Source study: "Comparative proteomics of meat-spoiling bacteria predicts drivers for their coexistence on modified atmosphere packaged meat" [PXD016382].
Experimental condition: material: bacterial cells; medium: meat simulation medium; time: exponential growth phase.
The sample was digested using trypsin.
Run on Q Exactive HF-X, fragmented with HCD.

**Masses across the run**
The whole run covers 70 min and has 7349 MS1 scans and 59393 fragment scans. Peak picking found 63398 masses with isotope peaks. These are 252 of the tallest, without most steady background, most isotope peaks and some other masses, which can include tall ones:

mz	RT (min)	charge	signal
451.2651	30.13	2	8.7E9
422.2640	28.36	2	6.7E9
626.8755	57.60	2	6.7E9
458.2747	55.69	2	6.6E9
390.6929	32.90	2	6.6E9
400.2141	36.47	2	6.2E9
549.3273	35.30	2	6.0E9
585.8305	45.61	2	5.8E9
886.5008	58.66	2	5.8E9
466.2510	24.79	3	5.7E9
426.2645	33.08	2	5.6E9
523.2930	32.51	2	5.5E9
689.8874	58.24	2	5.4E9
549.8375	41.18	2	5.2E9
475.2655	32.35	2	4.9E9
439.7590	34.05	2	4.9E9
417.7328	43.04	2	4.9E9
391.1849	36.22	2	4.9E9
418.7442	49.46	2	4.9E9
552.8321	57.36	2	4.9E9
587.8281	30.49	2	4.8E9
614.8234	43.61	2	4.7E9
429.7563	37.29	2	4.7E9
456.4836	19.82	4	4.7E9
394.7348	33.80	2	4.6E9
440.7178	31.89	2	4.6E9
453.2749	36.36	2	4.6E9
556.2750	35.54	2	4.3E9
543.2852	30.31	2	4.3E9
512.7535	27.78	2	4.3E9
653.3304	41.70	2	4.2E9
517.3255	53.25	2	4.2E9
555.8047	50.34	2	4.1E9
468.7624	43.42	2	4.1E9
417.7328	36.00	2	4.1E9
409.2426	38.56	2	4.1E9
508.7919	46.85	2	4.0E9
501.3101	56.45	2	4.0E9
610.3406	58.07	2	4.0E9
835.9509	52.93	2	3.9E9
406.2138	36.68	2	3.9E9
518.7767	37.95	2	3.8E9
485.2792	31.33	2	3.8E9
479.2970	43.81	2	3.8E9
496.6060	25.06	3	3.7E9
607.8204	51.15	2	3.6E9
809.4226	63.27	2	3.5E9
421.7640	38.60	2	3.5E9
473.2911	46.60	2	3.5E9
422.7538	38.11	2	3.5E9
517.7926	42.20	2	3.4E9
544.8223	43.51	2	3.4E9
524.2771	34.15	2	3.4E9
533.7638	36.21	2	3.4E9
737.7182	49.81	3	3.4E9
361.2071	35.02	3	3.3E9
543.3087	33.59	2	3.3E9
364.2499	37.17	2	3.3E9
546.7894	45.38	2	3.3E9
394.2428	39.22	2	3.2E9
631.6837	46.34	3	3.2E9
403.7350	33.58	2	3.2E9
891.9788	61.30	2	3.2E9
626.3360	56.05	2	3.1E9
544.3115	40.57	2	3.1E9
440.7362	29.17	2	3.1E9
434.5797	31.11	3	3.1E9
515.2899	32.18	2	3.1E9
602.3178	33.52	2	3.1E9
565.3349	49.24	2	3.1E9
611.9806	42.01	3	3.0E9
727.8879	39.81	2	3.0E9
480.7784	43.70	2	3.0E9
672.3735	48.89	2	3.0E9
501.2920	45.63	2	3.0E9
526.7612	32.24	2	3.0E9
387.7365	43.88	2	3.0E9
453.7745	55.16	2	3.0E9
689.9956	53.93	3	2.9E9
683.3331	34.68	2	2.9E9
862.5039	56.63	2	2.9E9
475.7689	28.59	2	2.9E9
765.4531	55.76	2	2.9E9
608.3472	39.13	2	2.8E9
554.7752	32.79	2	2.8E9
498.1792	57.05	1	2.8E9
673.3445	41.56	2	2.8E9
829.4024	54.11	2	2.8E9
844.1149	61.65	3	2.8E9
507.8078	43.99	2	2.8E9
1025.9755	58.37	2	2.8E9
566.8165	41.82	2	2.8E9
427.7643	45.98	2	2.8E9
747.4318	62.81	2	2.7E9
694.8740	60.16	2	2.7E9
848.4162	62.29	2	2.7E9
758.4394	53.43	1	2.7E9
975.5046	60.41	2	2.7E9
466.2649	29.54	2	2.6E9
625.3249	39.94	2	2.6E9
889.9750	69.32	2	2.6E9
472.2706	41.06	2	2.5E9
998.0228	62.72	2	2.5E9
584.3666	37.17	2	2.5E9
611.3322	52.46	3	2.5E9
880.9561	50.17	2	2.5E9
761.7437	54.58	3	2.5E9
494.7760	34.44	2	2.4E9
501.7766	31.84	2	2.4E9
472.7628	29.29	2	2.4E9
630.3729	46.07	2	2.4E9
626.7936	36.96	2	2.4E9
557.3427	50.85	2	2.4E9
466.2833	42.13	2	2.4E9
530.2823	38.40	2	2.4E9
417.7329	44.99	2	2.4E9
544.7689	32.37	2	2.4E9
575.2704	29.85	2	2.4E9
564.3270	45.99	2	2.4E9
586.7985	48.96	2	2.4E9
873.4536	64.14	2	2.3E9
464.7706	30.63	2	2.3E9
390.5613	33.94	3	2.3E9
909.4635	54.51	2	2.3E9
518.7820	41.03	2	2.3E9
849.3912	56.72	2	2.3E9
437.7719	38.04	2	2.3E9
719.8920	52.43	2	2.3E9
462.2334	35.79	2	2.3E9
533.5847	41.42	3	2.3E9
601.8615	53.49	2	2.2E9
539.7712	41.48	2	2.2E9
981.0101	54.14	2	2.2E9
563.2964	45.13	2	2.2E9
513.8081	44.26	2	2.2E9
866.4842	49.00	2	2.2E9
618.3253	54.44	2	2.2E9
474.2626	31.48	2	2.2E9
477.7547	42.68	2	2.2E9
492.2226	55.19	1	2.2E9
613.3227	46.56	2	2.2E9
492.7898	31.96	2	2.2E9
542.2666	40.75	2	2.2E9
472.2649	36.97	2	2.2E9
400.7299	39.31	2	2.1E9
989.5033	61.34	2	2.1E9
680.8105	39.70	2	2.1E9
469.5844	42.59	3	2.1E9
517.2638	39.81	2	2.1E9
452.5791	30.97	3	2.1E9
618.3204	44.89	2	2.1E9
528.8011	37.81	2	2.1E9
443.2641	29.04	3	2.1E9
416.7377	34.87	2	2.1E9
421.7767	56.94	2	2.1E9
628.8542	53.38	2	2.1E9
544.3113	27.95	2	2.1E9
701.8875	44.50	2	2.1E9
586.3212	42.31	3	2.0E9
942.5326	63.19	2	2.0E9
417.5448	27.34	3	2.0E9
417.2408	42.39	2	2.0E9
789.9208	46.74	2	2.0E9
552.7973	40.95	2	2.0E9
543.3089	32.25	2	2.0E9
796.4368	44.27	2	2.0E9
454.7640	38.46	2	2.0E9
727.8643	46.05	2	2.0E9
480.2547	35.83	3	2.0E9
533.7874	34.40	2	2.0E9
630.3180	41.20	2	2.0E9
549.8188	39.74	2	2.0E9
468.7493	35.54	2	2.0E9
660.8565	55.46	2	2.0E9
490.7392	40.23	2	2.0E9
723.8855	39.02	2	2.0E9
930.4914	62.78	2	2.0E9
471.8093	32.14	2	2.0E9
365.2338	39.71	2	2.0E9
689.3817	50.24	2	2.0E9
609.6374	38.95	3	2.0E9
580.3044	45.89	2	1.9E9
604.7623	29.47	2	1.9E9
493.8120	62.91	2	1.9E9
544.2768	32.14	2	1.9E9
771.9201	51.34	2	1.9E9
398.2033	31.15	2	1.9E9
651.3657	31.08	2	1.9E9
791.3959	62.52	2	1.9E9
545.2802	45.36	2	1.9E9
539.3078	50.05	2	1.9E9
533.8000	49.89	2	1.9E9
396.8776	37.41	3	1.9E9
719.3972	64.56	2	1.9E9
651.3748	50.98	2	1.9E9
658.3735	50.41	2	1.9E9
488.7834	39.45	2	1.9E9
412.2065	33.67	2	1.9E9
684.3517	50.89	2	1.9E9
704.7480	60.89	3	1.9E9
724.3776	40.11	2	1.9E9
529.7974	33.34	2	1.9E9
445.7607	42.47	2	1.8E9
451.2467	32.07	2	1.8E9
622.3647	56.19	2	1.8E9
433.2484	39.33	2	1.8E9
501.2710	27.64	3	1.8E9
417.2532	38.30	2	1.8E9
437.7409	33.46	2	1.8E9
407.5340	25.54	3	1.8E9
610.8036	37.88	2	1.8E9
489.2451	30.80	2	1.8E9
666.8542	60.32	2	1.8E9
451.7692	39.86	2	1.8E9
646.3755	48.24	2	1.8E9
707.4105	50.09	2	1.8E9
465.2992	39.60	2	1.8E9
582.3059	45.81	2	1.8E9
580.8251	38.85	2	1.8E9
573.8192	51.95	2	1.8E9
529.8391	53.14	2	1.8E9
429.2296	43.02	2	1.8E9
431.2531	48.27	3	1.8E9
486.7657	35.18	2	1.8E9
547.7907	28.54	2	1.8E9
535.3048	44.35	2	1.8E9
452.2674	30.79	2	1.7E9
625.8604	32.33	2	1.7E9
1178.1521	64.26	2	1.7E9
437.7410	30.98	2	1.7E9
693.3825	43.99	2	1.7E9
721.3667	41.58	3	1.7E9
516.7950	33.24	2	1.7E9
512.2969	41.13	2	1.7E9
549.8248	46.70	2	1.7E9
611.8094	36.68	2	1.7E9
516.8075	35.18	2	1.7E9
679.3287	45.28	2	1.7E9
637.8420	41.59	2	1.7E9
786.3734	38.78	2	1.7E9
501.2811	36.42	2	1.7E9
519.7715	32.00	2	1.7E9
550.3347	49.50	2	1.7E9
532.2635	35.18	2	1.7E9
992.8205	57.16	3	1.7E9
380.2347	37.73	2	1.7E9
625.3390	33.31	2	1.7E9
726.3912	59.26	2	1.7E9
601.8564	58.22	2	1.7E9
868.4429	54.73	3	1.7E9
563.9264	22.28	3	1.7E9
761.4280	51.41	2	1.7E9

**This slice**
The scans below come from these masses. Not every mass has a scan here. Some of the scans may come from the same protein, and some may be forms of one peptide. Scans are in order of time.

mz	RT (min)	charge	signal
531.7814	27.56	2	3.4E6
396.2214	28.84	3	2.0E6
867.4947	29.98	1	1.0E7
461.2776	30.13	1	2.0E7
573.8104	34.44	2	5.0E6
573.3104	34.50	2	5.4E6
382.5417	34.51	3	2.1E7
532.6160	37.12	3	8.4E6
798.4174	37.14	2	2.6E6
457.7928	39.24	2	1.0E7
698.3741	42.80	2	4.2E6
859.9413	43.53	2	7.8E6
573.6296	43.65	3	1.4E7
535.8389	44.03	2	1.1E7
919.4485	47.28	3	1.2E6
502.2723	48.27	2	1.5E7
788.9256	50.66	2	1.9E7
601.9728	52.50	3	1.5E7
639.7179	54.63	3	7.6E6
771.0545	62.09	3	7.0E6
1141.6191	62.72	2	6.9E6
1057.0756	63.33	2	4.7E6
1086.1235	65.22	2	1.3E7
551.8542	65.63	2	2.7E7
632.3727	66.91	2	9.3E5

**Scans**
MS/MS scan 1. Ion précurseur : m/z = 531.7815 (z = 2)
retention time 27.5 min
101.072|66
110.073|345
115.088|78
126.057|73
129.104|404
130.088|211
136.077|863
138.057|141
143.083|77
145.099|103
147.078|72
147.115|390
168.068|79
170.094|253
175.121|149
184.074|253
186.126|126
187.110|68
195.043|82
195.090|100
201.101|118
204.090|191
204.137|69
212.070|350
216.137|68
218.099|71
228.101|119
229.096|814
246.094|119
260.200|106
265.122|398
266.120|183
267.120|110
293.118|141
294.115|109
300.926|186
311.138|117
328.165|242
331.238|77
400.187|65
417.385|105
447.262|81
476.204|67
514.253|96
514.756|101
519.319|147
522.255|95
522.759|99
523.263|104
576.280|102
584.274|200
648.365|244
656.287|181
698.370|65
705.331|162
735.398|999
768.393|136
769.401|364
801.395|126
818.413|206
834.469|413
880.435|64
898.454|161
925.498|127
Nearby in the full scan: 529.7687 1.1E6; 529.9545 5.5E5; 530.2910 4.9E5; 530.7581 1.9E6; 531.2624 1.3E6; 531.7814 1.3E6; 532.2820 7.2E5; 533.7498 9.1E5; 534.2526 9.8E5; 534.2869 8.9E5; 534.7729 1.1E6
Fragment matches: 129.104 [y1-H2O]; 130.088 [y1-NH3]; 147.115 [y1]; 201.101 [a2]; 212.070 [b2-NH3]; 229.096 [b2]; 260.200 [y2]; 311.138 [b3-NH3]; 328.165 [b3]; 331.238 [y3]; 519.319 [y5]; 523.263 [precursor-NH3 2+]; 648.365 [y6]; 735.398 [y7]; 834.469 [y8]
First choice: NNVSESTAIK - 99%

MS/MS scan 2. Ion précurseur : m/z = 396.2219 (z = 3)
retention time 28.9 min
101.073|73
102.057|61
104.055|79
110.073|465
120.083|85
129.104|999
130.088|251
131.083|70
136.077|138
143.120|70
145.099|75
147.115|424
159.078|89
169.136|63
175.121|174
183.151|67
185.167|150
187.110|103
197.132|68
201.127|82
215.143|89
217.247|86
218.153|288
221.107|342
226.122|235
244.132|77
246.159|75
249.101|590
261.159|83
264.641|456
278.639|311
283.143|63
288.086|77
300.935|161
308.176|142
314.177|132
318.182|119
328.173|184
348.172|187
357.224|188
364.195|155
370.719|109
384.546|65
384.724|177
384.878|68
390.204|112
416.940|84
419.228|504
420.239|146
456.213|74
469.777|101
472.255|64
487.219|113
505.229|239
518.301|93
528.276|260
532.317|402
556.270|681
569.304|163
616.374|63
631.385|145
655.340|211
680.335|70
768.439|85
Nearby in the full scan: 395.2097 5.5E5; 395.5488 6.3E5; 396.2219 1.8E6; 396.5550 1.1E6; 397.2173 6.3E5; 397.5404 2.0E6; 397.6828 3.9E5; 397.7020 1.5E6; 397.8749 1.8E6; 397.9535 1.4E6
Fragment matches: 101.073 [immonium Q]; 110.073 [immonium H]; 129.104 [y1-H2O]; 130.088 [y1-NH3]; 131.083 [y2 2+]; 147.115 [y1]; 159.078 [TG internal]; 197.132 [IT-H2O internal]; 215.143 [IT internal]; 221.107 [a2]; 244.132 [y2-NH3]; 249.101 [b2]; 261.159 [y2]; 278.639 [b5 2+]; 308.176 [HVA internal]; 318.182 [y3]; 328.173 [b6 2+]; 348.172 [b3]; 384.724 [y7 2+]; 419.228 [y4]; 469.777 [y9 2+]; 528.276 [a5]; 532.317 [y5]; 556.270 [b5]; 631.385 [y6]; 655.340 [b6]; 768.439 [y7]
First choice: (pyro)-QHVAHVITGNK - 99%

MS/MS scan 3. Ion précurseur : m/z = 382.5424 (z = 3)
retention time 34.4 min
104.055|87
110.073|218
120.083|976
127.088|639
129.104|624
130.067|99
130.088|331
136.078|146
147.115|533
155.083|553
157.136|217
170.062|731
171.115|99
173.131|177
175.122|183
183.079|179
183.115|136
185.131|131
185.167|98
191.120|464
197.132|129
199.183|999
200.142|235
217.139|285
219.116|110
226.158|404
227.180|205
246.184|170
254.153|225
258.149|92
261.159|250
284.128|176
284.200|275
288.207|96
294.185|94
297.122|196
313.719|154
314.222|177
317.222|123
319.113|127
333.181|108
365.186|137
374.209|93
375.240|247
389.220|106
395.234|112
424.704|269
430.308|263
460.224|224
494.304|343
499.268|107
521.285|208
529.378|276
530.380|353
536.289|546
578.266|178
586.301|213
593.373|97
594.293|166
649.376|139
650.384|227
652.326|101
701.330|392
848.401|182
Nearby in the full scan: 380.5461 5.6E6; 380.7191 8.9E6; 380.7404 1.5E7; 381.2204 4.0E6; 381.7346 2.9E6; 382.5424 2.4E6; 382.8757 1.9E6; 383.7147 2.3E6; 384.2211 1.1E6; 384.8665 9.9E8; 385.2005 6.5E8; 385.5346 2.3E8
Fragment matches: 110.073 [immonium H]; 120.083 [immonium F]; 129.104 [y1-H2O]; 130.088 [y1-NH3]; 147.115 [y1]; 199.183 [a2]; 227.180 [b2]; 424.704 [y7 2+]; 460.224 [y8 2+]; 499.268 [y4]; 586.301 [y5]; 701.330 [y6]; 848.401 [y7]
First choice: ILAFDSHQSK - 99%

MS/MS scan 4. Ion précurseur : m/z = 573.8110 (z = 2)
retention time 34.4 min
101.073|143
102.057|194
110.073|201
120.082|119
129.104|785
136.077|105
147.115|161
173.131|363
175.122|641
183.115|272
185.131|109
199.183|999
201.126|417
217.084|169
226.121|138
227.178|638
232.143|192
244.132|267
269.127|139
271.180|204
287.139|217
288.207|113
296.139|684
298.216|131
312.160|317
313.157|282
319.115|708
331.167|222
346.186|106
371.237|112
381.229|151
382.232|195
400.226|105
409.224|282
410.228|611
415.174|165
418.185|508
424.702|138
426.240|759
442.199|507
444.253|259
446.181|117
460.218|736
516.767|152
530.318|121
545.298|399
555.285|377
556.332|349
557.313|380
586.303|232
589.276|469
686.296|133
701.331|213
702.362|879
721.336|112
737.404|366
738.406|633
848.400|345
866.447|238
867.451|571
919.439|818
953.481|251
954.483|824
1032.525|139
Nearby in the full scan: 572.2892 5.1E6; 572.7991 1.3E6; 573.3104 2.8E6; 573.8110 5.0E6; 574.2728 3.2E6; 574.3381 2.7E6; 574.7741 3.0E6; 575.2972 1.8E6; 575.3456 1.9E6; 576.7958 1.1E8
Fragment matches: 101.073 [immonium Q]; 110.073 [immonium H]; 120.082 [immonium F]; 129.104 [y1-H2O]; 147.115 [y1]; 199.183 [a2]; 227.178 [b2]; 298.216 [b3]; 424.702 [y7 2+]; 460.218 [y8 2+]; 516.767 [y9 2+]; 586.303 [y5]; 701.331 [y6]; 848.400 [y7]; 919.439 [y8]; 1032.525 [y9]
First choice: ILAFDSHQSK isolated at M+1 - 99%

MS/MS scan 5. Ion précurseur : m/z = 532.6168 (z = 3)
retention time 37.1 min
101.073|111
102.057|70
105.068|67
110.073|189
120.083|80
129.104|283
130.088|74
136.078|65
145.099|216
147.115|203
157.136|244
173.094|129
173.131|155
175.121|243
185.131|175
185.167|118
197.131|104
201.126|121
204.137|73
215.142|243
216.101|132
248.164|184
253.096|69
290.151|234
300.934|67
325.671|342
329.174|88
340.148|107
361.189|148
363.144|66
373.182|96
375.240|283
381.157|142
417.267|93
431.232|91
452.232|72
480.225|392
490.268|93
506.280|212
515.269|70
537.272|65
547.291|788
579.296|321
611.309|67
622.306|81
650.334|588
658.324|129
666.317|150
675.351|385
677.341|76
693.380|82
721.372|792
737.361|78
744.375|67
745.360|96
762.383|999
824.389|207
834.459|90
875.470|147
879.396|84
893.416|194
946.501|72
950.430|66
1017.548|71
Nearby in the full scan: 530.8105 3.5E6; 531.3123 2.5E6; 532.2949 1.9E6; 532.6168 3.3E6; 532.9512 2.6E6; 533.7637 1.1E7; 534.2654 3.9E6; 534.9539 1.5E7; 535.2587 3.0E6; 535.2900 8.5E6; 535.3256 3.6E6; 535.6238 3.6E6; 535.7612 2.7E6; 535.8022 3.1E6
Fragment matches: 101.073 [immonium Q]; 110.073 [immonium H]; 157.136 [AI-CO internal]; 173.131 [IS-CO internal]; 175.121 [y1]; 185.131 [AI internal]; 201.126 [IS internal]; 216.101 [SQ internal]; 253.096 [b2]; 290.151 [b5 2+]; 325.671 [b6 2+]; 329.174 [y6-H2O 2+]; 361.189 [b7 2+]; 363.144 [b3-H2O]; 373.182 [y7-NH3 2+]; 375.240 [y3]; 381.157 [b3]; 452.232 [a4]; 480.225 [b4]; 490.268 [y4]; 547.291 [y5]; 579.296 [b5]; 611.309 [b12 2+]; 650.334 [b6]; 658.324 [y6-NH3]; 675.351 [y6]; 693.380 [a7]; 721.372 [b7]; 744.375 [y7-H2O]; 745.360 [y7-NH3]; 762.383 [y7]; 834.459 [b8]; 875.470 [y8]; 946.501 [y9]; 1017.548 [y10]
First choice: HDQVVAAISQGDTVR - 99%

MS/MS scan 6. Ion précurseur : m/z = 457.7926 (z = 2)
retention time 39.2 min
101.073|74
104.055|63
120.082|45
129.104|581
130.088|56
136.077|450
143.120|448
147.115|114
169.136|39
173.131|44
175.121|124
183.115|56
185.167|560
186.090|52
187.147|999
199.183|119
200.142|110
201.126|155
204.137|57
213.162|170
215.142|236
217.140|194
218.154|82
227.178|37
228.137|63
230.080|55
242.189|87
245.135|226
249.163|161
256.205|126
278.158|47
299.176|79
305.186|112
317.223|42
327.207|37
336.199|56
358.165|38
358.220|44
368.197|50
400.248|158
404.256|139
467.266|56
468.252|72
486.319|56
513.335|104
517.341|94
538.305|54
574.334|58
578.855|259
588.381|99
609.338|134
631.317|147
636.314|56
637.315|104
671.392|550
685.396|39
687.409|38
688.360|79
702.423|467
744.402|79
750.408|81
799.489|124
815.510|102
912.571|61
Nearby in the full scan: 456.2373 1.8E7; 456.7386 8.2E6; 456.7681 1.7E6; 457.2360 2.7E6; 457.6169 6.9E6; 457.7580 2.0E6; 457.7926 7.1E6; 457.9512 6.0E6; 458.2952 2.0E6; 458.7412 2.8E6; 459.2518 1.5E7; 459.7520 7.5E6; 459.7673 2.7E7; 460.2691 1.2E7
Fragment matches: 129.104 [y1-H2O]; 130.088 [y1-NH3]; 147.115 [y1]; 185.167 [a2]; 200.142 [y2-H2O]; 201.126 [y2-NH3]; 213.162 [b2]; 218.154 [y2]; 299.176 [LNA internal]; 317.223 [y3]; 327.207 [b3]; 404.256 [y4]; 517.341 [y5]; 588.381 [y6]; 685.396 [y7-NH3]; 702.423 [y7]; 815.510 [y8]
First choice: VLNAISVAK - 99%

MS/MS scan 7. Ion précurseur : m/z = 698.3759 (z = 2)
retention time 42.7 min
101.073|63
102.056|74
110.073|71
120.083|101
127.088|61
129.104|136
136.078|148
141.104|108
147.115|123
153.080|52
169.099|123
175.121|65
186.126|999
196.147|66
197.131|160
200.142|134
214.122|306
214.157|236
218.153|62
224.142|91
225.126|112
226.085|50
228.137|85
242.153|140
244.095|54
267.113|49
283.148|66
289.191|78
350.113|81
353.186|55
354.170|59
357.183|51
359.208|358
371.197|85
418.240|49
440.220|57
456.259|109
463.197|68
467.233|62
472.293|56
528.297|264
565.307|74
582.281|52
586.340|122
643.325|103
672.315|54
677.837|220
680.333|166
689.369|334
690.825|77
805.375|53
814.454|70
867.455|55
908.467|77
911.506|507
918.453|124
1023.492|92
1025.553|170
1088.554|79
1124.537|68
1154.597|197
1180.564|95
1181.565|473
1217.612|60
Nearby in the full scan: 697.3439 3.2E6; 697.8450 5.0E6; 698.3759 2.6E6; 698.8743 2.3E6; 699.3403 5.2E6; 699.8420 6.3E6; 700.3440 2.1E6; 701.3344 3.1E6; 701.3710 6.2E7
Fragment matches: 101.073 [a1]; 102.056 [immonium E]; 175.121 [y1]; 214.157 [a2]; 224.142 [b2-H2O]; 225.126 [b2-NH3]; 242.153 [b2]; 353.186 [b3-H2O]; 354.170 [b3-NH3]; 357.183 [LEN internal]; 359.208 [y3]; 371.197 [b3]; 440.220 [NPDI internal]; 456.259 [y8 2+]; 467.233 [b4-H2O]; 472.293 [y4]; 586.340 [y5]; 689.369 [precursor-H2O 2+]; 814.454 [y7]; 911.506 [y8]; 1025.553 [y9]; 1154.597 [y10]
First choice: QLENPDINIPSR - 99%
Apparently also in the isolation window: NVGTDNIDFEAAK, charge 2, m/z 697.34; its peaks: 147.115 [y1]; 214.122 [b2]; 218.153 [y2]; 289.191 [y3]; 565.307 [y5]; 680.333 [y6]; 1180.564 [y11]

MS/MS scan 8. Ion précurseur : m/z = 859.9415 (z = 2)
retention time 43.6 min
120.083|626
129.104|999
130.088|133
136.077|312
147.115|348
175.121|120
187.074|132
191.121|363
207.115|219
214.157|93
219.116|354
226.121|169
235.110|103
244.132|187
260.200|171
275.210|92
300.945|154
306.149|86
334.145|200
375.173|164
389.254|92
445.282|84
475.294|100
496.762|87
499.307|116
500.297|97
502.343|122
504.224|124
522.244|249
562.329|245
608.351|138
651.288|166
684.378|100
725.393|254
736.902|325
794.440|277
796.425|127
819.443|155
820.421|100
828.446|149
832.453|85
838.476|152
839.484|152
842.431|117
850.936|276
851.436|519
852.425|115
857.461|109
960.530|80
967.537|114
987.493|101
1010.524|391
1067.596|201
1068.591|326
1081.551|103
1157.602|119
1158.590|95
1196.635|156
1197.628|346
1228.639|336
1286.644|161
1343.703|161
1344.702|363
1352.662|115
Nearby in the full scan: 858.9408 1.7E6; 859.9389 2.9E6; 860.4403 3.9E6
Fragment matches: 120.083 [immonium F]; 129.104 [y1-H2O]; 130.088 [y1-NH3]; 136.077 [immonium Y]; 147.115 [y1]; 260.200 [y2]; 375.173 [b3]; 475.294 [y4]; 522.244 [b4]; 562.329 [y5]; 651.288 [b5]; 725.393 [y6]; 838.476 [y7]; 839.484 [y7 13C]; 1067.596 [y9]; 1068.591 [y9 13C]; 1196.635 [y10]; 1197.628 [y10 13C]; 1343.703 [y11]; 1344.702 [y11 13C]
First choice: MDKFETQLYSSQLK isolated at M+1 - 99%

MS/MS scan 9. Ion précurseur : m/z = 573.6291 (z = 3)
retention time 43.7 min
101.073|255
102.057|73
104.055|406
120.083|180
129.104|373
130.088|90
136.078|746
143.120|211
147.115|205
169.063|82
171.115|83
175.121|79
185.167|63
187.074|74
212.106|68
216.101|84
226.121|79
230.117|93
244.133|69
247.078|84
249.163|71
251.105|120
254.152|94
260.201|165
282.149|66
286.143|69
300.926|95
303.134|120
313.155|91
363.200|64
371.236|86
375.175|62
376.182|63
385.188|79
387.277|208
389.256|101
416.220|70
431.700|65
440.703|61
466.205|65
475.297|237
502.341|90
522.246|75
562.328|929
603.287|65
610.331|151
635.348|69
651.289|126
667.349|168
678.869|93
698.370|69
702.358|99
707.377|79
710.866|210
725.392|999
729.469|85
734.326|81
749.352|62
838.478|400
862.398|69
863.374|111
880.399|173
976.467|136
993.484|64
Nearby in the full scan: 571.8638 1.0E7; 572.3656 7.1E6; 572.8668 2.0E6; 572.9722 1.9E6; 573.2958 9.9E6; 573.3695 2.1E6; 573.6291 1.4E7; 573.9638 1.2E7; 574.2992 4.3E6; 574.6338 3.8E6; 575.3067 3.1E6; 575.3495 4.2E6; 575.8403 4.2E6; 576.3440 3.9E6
Fragment matches: 101.073 [immonium Q]; 102.057 [immonium E]; 104.055 [immonium M]; 120.083 [immonium F]; 129.104 [y1-H2O]; 130.088 [y1-NH3]; 136.078 [immonium Y]; 147.115 [y1]; 212.106 [TQ-H2O internal]; 216.101 [SQ internal]; 230.117 [TQ internal]; 244.133 [DK internal]; 247.078 [b2]; 251.105 [YS internal]; 260.201 [y2]; 303.134 [SSQ internal]; 363.200 [y6 2+]; 371.236 [y3-NH3]; 375.175 [b3]; 416.220 [SSQL internal]; 431.700 [b7-H2O 2+]; 440.703 [b7 2+]; 475.297 [y4]; 522.246 [b4]; 562.328 [y5]; 651.289 [b5]; 707.377 [y6-H2O]; 725.392 [y6]; 734.326 [b6-H2O]; 838.478 [y7]; 863.374 [b7-NH3]; 880.399 [b7]; 976.467 [b8-NH3]; 993.484 [b8]
First choice: MDKFETQLYSSQLK isolated at M+1 - 99%

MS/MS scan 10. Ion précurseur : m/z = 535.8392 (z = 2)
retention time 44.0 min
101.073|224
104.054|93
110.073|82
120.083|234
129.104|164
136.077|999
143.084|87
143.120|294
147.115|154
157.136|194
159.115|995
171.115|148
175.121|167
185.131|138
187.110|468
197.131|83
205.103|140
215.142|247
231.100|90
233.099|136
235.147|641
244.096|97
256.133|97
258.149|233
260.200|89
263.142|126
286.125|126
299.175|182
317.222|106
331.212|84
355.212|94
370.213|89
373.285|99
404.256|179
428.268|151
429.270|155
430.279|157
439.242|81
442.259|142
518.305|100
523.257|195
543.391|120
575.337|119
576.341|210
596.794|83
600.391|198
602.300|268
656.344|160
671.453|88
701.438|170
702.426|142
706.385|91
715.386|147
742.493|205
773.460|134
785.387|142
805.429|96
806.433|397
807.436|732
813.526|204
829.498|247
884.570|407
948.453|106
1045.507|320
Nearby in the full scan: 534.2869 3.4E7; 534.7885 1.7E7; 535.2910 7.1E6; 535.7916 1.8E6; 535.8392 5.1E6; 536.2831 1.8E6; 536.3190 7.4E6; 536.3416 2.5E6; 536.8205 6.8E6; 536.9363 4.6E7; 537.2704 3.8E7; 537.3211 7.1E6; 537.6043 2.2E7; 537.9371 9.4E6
Fragment matches: 101.073 [immonium Q]; 129.104 [y1-H2O]; 147.115 [y1]; 159.115 [a2]; 187.110 [b2]; 258.149 [b3]; 260.200 [y2]; 299.175 [QGI internal]; 370.213 [AQGI internal]; 373.285 [y3]; 543.391 [y5]; 671.453 [y6]; 742.493 [y7]; 813.526 [y8]; 884.570 [y9]
First choice: SVAAAQGILIK - 99%
Apparently also in the isolation window: YVTEFPGVR, charge 2, m/z 534.29; its peaks: 175.121 [y1]; 263.142 [b2]; 331.212 [y3]; 428.268 [y4]; 575.337 [y5]; 805.429 [y7]

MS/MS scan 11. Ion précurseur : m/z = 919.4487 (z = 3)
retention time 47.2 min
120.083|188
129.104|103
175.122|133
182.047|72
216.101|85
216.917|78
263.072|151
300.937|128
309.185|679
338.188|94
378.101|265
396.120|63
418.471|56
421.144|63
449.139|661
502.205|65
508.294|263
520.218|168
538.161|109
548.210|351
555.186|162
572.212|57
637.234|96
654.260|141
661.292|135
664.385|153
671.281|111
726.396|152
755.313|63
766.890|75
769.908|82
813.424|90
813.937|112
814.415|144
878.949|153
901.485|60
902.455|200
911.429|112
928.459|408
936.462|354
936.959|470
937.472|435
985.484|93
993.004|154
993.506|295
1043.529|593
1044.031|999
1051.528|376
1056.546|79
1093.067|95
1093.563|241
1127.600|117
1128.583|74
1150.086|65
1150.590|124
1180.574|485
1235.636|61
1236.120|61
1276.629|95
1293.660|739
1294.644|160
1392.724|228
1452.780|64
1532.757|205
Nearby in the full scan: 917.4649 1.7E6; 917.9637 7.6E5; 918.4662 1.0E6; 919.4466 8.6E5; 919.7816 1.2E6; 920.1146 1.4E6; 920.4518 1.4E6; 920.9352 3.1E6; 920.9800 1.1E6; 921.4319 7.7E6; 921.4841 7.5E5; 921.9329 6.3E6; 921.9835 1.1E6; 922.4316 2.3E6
Fragment matches: no assignments
First choice: unassigned

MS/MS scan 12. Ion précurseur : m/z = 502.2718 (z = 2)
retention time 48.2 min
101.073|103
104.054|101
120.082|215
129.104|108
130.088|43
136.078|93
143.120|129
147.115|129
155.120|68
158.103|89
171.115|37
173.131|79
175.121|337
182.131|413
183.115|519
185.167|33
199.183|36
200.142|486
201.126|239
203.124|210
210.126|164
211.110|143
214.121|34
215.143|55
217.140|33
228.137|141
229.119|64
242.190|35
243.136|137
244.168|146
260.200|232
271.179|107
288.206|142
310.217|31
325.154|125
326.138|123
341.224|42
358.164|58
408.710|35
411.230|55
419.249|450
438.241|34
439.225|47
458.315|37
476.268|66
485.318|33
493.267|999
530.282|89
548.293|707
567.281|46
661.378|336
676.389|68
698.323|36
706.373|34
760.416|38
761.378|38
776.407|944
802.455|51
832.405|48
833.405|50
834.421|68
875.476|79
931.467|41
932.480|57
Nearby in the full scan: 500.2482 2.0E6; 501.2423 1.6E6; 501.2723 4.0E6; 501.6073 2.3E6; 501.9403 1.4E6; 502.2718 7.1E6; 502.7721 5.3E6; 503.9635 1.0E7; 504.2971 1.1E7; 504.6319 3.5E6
Fragment matches: 101.073 [a1]; 104.054 [immonium M]; 175.121 [y1]; 200.142 [a2]; 201.126 [DL-CO internal]; 210.126 [b2-H2O]; 211.110 [b2-NH3]; 215.143 [LE-CO internal]; 228.137 [b2]; 229.119 [DL internal]; 243.136 [LE internal]; 271.179 [y2-NH3]; 288.206 [y2]; 325.154 [b3-H2O]; 326.138 [b3-NH3]; 358.164 [DLE internal]; 419.249 [y3]; 438.241 [y7 2+]; 439.225 [b4-NH3]; 493.267 [precursor-H2O 2+]; 530.282 [y4-H2O]; 548.293 [y4]; 567.281 [b5-H2O]; 661.378 [y5]; 698.323 [b6-H2O]; 776.407 [y6]; 875.476 [y7]
First choice: QVDLEMLR - 99%

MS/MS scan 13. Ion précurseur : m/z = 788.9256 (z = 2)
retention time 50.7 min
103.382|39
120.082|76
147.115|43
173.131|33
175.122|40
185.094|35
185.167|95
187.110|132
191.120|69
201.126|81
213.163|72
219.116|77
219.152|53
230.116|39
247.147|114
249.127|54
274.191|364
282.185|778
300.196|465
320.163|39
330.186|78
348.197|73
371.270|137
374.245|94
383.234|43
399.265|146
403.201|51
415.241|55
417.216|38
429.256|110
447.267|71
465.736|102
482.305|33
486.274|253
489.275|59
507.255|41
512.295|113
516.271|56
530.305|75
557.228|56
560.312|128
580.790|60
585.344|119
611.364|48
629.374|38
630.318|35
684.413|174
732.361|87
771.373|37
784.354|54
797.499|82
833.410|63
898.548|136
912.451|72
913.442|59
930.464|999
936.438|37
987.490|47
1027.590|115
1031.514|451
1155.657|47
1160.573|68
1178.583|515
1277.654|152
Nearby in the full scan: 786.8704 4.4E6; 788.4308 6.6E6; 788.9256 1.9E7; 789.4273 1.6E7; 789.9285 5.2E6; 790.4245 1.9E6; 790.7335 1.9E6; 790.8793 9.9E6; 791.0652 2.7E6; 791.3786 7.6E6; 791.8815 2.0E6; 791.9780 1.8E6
Fragment matches: 120.082 [immonium F]; 147.115 [y1]; 173.131 [SI-CO internal]; 185.167 [IV-CO internal]; 187.110 [b2]; 201.126 [SI internal]; 213.163 [IV internal]; 219.152 [VF-CO internal]; 247.147 [VF internal]; 249.127 [FT internal]; 282.185 [b3-H2O]; 300.196 [b3]; 330.186 [VFT-H2O internal]; 348.197 [VFT internal]; 371.270 [a4]; 374.245 [y3]; 399.265 [b4]; 447.267 [SIVF internal]; 465.736 [y9 2+]; 489.275 [y4]; 507.255 [y10-H2O 2+]; 557.228 [PTGDAD internal]; 560.312 [y5]; 580.790 [y11-H2O 2+]; 629.374 [b6-H2O]; 732.361 [y7]; 833.410 [y8]; 912.451 [y9-H2O]; 913.442 [y9-NH3]; 930.464 [y9]; 1031.514 [y10]; 1160.573 [y11-H2O]; 1178.583 [y11]; 1277.654 [y12]
First choice: VSIVFTPTGDADNLK - 99%
Apparently also in the isolation window: AFTTQETIVVPDVR, charge 2, m/z 788.43; its peaks: 175.122 [y1]; 219.116 [b2]; 274.191 [y2]; 320.163 [b3]; 486.274 [y4]; 585.344 [y5]; 684.413 [y6]; 797.499 [y7]; 898.548 [y8]; 1027.590 [y9]; 1155.657 [y10]

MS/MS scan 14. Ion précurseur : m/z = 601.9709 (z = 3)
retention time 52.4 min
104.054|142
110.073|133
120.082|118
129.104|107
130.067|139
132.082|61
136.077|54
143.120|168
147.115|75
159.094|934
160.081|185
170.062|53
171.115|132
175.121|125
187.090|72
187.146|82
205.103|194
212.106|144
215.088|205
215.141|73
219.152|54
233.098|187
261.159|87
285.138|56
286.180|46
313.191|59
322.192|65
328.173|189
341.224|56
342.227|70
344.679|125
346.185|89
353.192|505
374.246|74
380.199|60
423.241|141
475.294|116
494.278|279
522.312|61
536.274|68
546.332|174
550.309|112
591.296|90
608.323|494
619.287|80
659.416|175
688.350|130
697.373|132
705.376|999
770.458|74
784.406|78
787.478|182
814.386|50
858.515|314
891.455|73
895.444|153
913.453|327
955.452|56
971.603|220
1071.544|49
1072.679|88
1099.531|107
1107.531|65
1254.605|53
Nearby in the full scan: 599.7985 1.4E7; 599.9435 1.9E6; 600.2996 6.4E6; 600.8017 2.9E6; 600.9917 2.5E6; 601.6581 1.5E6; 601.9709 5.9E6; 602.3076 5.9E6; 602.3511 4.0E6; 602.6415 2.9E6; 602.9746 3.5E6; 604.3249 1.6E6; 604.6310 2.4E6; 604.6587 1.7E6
Fragment matches: 110.073 [immonium H]; 120.082 [immonium F]; 143.120 [a2]; 159.094 [immonium W]; 171.115 [b2]; 175.121 [y1]; 212.106 [PN internal]; 285.138 [HF internal]; 322.192 [y2]; 344.679 [y6-NH3 2+]; 353.192 [y6 2+]; 380.199 [ELH internal]; 423.241 [y3]; 494.278 [y4]; 522.312 [a5]; 550.309 [b5]; 591.296 [y5-NH3]; 608.323 [y5]; 619.287 [y10-NH3 2+]; 688.350 [y6-NH3]; 697.373 [b6]; 705.376 [y6]; 784.406 [b7]; 891.455 [y7]; 895.444 [b8-H2O]; 913.453 [b8]; 1071.544 [a9]; 1099.531 [b9]; 1107.531 [y9]; 1254.605 [y10]
First choice: VAELHFSEWPNATFR - 99%

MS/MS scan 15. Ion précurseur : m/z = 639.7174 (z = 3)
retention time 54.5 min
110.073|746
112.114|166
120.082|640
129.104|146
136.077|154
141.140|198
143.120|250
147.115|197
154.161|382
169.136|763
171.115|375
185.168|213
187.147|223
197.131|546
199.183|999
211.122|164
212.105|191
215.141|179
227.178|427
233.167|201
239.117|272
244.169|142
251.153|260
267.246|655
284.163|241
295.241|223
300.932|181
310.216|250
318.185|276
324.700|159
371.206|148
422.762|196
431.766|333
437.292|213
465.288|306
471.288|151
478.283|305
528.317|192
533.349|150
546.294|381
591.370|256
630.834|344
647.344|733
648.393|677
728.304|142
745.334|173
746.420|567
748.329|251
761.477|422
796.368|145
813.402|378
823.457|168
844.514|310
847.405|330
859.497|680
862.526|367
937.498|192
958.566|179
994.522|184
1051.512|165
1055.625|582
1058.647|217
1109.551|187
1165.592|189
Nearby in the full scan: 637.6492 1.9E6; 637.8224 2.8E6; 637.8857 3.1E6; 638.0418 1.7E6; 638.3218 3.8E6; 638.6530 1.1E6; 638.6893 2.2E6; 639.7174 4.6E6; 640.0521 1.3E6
Fragment matches: 110.073 [immonium H]; 129.104 [y1-H2O]; 147.115 [y1]; 251.153 [b2]; 310.216 [PVL internal]; 324.700 [b6 2+]; 422.762 [b8-H2O 2+]; 431.766 [b8 2+]; 471.288 [b9-H2O 2+]; 478.283 [b4]; 528.317 [y10 2+]; 546.294 [y5]; 591.370 [b5]; 647.344 [y6]; 648.393 [b6]; 746.420 [y7]; 761.477 [b7]; 844.514 [b8-H2O]; 859.497 [y8]; 862.526 [b8]; 958.566 [y9]; 1055.625 [y10]; 1058.647 [b10]
First choice: HLVQLGITPVLVTGDNIK - 99%

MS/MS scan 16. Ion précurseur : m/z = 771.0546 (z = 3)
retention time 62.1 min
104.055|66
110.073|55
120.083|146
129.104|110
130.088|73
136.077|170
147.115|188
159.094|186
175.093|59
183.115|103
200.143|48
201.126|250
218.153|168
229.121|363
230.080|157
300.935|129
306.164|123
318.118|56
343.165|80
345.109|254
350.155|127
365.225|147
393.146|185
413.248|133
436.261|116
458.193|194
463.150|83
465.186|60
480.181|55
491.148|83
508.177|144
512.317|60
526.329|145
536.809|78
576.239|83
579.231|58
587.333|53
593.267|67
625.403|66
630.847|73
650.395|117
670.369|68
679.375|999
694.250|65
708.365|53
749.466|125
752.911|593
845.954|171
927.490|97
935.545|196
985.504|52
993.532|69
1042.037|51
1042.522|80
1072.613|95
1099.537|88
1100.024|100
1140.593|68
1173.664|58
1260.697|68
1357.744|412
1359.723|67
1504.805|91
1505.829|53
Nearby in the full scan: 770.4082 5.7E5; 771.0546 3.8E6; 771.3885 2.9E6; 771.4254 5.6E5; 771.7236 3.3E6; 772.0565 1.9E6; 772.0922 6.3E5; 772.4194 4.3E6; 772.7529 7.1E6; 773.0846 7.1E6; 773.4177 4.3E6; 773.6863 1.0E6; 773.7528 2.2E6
Fragment matches: 110.073 [immonium H]; 120.083 [immonium F]; 129.104 [y1-H2O]; 130.088 [y1-NH3]; 136.077 [immonium Y]; 147.115 [y1]; 159.094 [immonium W]; 183.115 [y3 2+]; 200.143 [y2-H2O]; 201.126 [a2]; 218.153 [y2]; 229.121 [b2]; 230.080 [DN internal]; 343.165 [b3]; 345.109 [DND internal]; 350.155 [YW internal]; 365.225 [y3]; 393.146 [NDY internal]; 436.261 [y4]; 458.193 [b4]; 465.186 [DYW internal]; 508.177 [DNDY internal]; 536.809 [y9 2+]; 579.231 [NDYW internal]; 587.333 [y10 2+]; 630.847 [y11 2+]; 650.395 [y6]; 670.369 [y12-H2O 2+]; 679.375 [y12 2+]; 749.466 [y7]; 752.911 [y13 2+]; 845.954 [y14 2+]; 927.490 [y15 2+]; 935.545 [y8]; 1072.613 [y9]; 1099.537 [y18 2+]; 1173.664 [y10]; 1260.697 [y11]; 1357.744 [y12]; 1504.805 [y13]
First choice: IDNDYWFPSTHWVTIAFAK - 99%

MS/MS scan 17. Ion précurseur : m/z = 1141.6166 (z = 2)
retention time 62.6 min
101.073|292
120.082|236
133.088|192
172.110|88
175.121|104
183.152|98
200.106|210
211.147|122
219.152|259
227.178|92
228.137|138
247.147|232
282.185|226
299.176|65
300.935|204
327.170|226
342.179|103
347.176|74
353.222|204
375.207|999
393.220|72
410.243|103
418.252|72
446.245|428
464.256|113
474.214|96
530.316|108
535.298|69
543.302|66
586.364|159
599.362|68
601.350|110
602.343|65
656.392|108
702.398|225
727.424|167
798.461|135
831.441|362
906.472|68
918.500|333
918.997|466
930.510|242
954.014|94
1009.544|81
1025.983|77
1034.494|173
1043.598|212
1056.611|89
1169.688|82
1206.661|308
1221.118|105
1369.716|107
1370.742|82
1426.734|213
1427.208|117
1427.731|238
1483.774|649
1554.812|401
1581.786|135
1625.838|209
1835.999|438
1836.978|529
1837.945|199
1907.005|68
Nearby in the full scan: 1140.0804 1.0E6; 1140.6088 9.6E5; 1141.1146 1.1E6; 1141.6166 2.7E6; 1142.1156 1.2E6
Fragment matches: 101.073 [immonium Q]; 120.082 [immonium F]; 172.110 [QA-CO internal]; 175.121 [y1]; 183.152 [PL-CO internal]; 200.106 [QA internal]; 211.147 [PL internal]; 219.152 [a2]; 228.137 [VQ internal]; 247.147 [b2]; 282.185 [APL internal]; 299.176 [VQA internal]; 353.222 [APLA internal]; 375.207 [b3]; 410.243 [QAPL internal]; 418.252 [a4]; 446.245 [b4]; 530.316 [y4]; 543.302 [b5]; 601.350 [y5]; 656.392 [b6]; 702.398 [y6]; 727.424 [b7]; 798.461 [b8]; 831.441 [y7]; 918.500 [y17 2+]; 918.997 [y17 2+ 13C]; 930.510 [y8]; 954.014 [y18 2+]; 1043.598 [y9]; 1206.661 [y10]; 1369.716 [y11]; 1483.774 [y13]; 1554.812 [y14]; 1625.838 [y15]; 1835.999 [y17]
First choice: FVQAPLAAGGYYLVETAQNLR isolated at M+1 - 99%

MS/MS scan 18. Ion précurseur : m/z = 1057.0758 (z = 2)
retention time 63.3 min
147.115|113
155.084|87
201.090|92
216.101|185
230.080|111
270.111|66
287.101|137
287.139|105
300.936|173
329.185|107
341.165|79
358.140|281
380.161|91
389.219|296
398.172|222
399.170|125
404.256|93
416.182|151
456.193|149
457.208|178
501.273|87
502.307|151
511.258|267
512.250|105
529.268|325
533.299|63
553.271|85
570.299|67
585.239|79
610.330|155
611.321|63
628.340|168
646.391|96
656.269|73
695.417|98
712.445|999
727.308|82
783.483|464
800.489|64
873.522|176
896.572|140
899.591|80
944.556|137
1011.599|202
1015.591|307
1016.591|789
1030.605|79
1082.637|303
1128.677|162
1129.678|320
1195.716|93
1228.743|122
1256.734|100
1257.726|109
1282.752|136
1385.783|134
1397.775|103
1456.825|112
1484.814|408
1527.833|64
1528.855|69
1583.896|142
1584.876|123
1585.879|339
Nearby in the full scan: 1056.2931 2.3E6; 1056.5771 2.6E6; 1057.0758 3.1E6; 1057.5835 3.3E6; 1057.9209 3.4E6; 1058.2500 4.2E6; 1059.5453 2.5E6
Fragment matches: 147.115 [y1]; 201.090 [b2]; 216.101 [SQ internal]; 270.111 [b3-H2O]; 287.139 [ASQ internal]; 329.185 [SQL internal]; 389.219 [y3]; 398.172 [b4-H2O]; 416.182 [b4]; 501.273 [a5]; 502.307 [y4]; 511.258 [b5-H2O]; 529.268 [b5]; 610.330 [b6-H2O]; 628.340 [b6]; 695.417 [y6-NH3]; 712.445 [y6]; 783.483 [y7]; 896.572 [y8]; 1011.599 [y9]; 1082.637 [y10]; 1195.716 [y11]; 1282.752 [y12]; 1397.775 [y13]; 1484.814 [y14]; 1583.896 [y15]
First choice: EASQLVSDSLADIAPLLNQK isolated at M+1 - 99%

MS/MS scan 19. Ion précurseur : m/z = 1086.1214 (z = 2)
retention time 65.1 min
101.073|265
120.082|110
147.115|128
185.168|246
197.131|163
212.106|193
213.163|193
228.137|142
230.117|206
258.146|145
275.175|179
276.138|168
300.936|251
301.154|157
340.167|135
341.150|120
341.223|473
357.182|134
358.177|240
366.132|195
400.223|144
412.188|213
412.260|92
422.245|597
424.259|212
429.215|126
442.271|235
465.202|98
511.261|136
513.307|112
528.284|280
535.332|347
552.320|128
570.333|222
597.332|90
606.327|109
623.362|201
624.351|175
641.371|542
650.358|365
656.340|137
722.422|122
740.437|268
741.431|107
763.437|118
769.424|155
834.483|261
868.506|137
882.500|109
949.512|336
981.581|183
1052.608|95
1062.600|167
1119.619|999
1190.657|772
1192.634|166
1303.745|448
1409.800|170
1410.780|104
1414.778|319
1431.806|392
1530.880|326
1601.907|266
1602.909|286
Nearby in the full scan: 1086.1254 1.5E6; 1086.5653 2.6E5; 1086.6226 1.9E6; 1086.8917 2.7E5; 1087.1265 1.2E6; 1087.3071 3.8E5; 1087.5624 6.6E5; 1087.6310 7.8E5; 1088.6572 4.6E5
Fragment matches: 101.073 [immonium Q]; 120.082 [immonium F]; 147.115 [y1]; 185.168 [a2]; 212.106 [QT-H2O internal]; 213.163 [b2]; 228.137 [VQ internal]; 230.117 [QT internal]; 258.146 [y2-NH3]; 275.175 [y2]; 276.138 [FQ internal]; 301.154 [TQA internal]; 340.167 [QTQ-H2O internal]; 341.223 [b3]; 357.182 [AGLD internal]; 358.177 [QTQ internal]; 400.223 [TQAV internal]; 412.260 [AVQL internal]; 422.245 [y3]; 424.259 [b4-H2O]; 429.215 [QTQA internal]; 442.271 [b4]; 535.332 [y4]; 552.320 [b5-H2O]; 570.333 [b5]; 623.362 [b6-H2O]; 641.371 [b6]; 650.358 [y5]; 722.422 [b7-H2O]; 740.437 [b7]; 763.437 [y6]; 834.483 [y7]; 868.506 [b8]; 949.512 [y8]; 981.581 [b9]; 1062.600 [y9]; 1119.619 [y10]; 1190.657 [y11]; 1303.745 [y12]; 1414.778 [y13-NH3]; 1431.806 [y13]; 1530.880 [y14]; 1601.907 [y15]; 1602.909 [y15 13C]
First choice: LVQTQAVQLAGLDALDIFQK - 99%

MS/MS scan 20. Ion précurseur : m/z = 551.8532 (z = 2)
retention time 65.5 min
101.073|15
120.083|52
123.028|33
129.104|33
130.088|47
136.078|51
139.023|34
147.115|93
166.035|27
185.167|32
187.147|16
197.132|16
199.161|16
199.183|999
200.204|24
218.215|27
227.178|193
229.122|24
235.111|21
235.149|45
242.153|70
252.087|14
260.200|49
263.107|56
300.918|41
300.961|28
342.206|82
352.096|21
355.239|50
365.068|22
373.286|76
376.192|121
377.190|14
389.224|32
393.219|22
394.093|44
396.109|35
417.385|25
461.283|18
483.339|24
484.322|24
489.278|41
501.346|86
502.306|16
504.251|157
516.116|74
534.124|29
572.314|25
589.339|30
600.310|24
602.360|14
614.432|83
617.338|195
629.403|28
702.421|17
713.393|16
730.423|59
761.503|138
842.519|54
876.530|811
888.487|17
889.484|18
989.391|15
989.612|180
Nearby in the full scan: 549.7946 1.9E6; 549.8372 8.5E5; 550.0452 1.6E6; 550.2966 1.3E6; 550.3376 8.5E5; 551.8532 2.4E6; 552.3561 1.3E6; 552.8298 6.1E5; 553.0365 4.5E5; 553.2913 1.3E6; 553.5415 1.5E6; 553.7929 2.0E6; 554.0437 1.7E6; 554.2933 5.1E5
Fragment matches: 101.073 [immonium Q]; 120.083 [immonium F]; 129.104 [y1-H2O]; 130.088 [y1-NH3]; 147.115 [y1]; 199.183 [a2]; 227.178 [b2]; 229.122 [ID internal]; 235.111 [DF-CO internal]; 242.153 [LQ internal]; 260.200 [y2]; 263.107 [DF internal]; 342.206 [b3]; 355.239 [LQL internal]; 373.286 [y3]; 376.192 [IDF internal]; 389.224 [FLQ internal]; 461.283 [a4]; 483.339 [y4-H2O]; 484.322 [y4-NH3]; 489.278 [b4]; 501.346 [y4]; 502.306 [FLQL internal]; 504.251 [DFLQ internal]; 602.360 [b5]; 614.432 [y5]; 713.393 [b6-NH3]; 730.423 [b6]; 761.503 [y6]; 876.530 [y7]; 989.612 [y8]
First choice: IIDFLQLIK - 99%

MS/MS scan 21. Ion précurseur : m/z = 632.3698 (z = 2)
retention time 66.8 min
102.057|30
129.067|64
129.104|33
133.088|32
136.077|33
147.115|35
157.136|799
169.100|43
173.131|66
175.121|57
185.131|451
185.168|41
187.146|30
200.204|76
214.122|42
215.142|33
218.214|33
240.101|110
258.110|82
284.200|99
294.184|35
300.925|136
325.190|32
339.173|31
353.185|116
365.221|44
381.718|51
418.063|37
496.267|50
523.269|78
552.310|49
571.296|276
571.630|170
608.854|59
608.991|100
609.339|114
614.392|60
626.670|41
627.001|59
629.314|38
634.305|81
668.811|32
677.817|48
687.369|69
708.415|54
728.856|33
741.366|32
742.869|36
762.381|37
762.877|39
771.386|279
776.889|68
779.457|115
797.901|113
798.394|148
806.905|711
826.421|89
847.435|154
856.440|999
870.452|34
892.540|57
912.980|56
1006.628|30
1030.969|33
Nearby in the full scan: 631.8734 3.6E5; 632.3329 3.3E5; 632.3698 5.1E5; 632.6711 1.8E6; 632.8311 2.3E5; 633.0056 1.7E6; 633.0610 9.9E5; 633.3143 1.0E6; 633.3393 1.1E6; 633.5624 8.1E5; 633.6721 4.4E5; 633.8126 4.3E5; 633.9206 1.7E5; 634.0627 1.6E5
Fragment matches: 102.057 [a1]; 129.104 [y1-H2O]; 147.115 [y1]; 240.101 [b2-H2O]; 258.110 [b2]; 294.184 [y2]; 353.185 [b3-H2O]; 365.221 [y3]; 381.718 [y7-NH3 2+]; 496.267 [y4]; 609.339 [y5]; 708.415 [y6]; 779.457 [y7]; 892.540 [y8]
First choice: EQLLAVLMAFK isolated at M+1 - 90%

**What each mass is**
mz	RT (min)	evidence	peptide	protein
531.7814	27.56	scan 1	NNVSESTAIK	Predicted cell-wall-anchored protein SasA (LPXTG motif) (A0ABM9UYT9)
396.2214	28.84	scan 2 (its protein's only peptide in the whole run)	(pyro)-QHVAHVITGNK	Predicted transcriptional regulator (A0ABM9V0C3) (rests on one peptide)
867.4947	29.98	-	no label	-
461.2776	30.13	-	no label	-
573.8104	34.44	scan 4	ILAFDSHQSK isolated at M+1	Uncharacterized protein (A0A9Q3SYF6)
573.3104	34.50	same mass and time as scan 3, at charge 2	ILAFDSHQSK	Uncharacterized protein (A0A9Q3SYF6)
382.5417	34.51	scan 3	ILAFDSHQSK	Uncharacterized protein (A0A9Q3SYF6)
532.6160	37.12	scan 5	HDQVVAAISQGDTVR	P-type Cu(+) transporter (A0ABP2B5E5)
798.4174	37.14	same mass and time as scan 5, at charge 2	HDQVVAAISQGDTVR	P-type Cu(+) transporter (A0ABP2B5E5)
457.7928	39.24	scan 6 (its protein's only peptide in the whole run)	VLNAISVAK	Carboxymuconolactone decarboxylase family protein (A0A9Q3SX35) (rests on one peptide)
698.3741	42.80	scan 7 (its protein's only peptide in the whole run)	QLENPDINIPSR	Uncharacterized protein (A0A9Q3SVK9) (rests on one peptide)
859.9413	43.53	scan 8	MDKFETQLYSSQLK isolated at M+1	Uncharacterized protein (A0A9Q3SYF6)
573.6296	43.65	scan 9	MDKFETQLYSSQLK isolated at M+1	Uncharacterized protein (A0A9Q3SYF6)
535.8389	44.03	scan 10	SVAAAQGILIK	P-type Cu(+) transporter (A0ABP2B5E5)
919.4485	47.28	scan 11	no label	-
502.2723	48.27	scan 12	QVDLEMLR	Uncharacterized protein (A0A9Q3SYF6)
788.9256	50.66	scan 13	VSIVFTPTGDADNLK	Predicted cell-wall-anchored protein SasA (LPXTG motif) (A0ABM9UYT9)
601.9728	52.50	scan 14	VAELHFSEWPNATFR	Uncharacterized protein (A0A9Q3SYF6)
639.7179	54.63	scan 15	HLVQLGITPVLVTGDNIK	P-type Cu(+) transporter (A0ABP2B5E5)
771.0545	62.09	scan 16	IDNDYWFPSTHWVTIAFAK	Uncharacterized protein (A0A9Q3SYF6)
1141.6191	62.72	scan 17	FVQAPLAAGGYYLVETAQNLR isolated at M+1	Uncharacterized protein (A0A9Q3SYF6)
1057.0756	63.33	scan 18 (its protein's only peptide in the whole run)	EASQLVSDSLADIAPLLNQK isolated at M+1	Carboxymuconolactone decarboxylase family protein (A0A9Q3SX35) (rests on one peptide)
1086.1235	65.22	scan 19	LVQTQAVQLAGLDALDIFQK	Uncharacterized protein (A0A9Q3SYF6)
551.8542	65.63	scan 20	IIDFLQLIK	P-type Cu(+) transporter (A0ABP2B5E5)
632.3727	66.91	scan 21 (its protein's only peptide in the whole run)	EQLLAVLMAFK isolated at M+1	Uncharacterized protein (A0A9Q3SVK9) (rests on one peptide)

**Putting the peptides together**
- Scans 1 and 13: 2 peptides of Predicted cell-wall-anchored protein SasA (LPXTG motif) (C122C_1859, A0ABM9UYT9). These scans cover residues 43-52 and 186-200 of its 212 residues.
- Scans 3, 4, 8, 9, 12, 14, 16, 17 and 19: 7 peptides of Uncharacterized protein (C122C_1845, A0A9Q3SYF6). These scans cover residues 1-14, 46-55, 59-77, 97-132, 153-172 and 198-205 of its 305 residues.
- Scans 5, 10, 15 and 20: 4 peptides of P-type Cu(+) transporter (C122C_1029, A0ABP2B5E5). These scans cover residues 355-365, 490-504, 513-530 and 611-619 of its 684 residues.
- Scans 6 and 18: 2 peptides of Carboxymuconolactone decarboxylase family protein (KIJ12_05275, A0A9Q3SX35). These scans cover residues 18-37 and 107-115 of its 121 residues.
- Scans 7 and 21: 2 peptides of Uncharacterized protein (KIJ12_05365, A0A9Q3SVK9). These scans cover residues 4-14 and 67-78 of its 83 residues.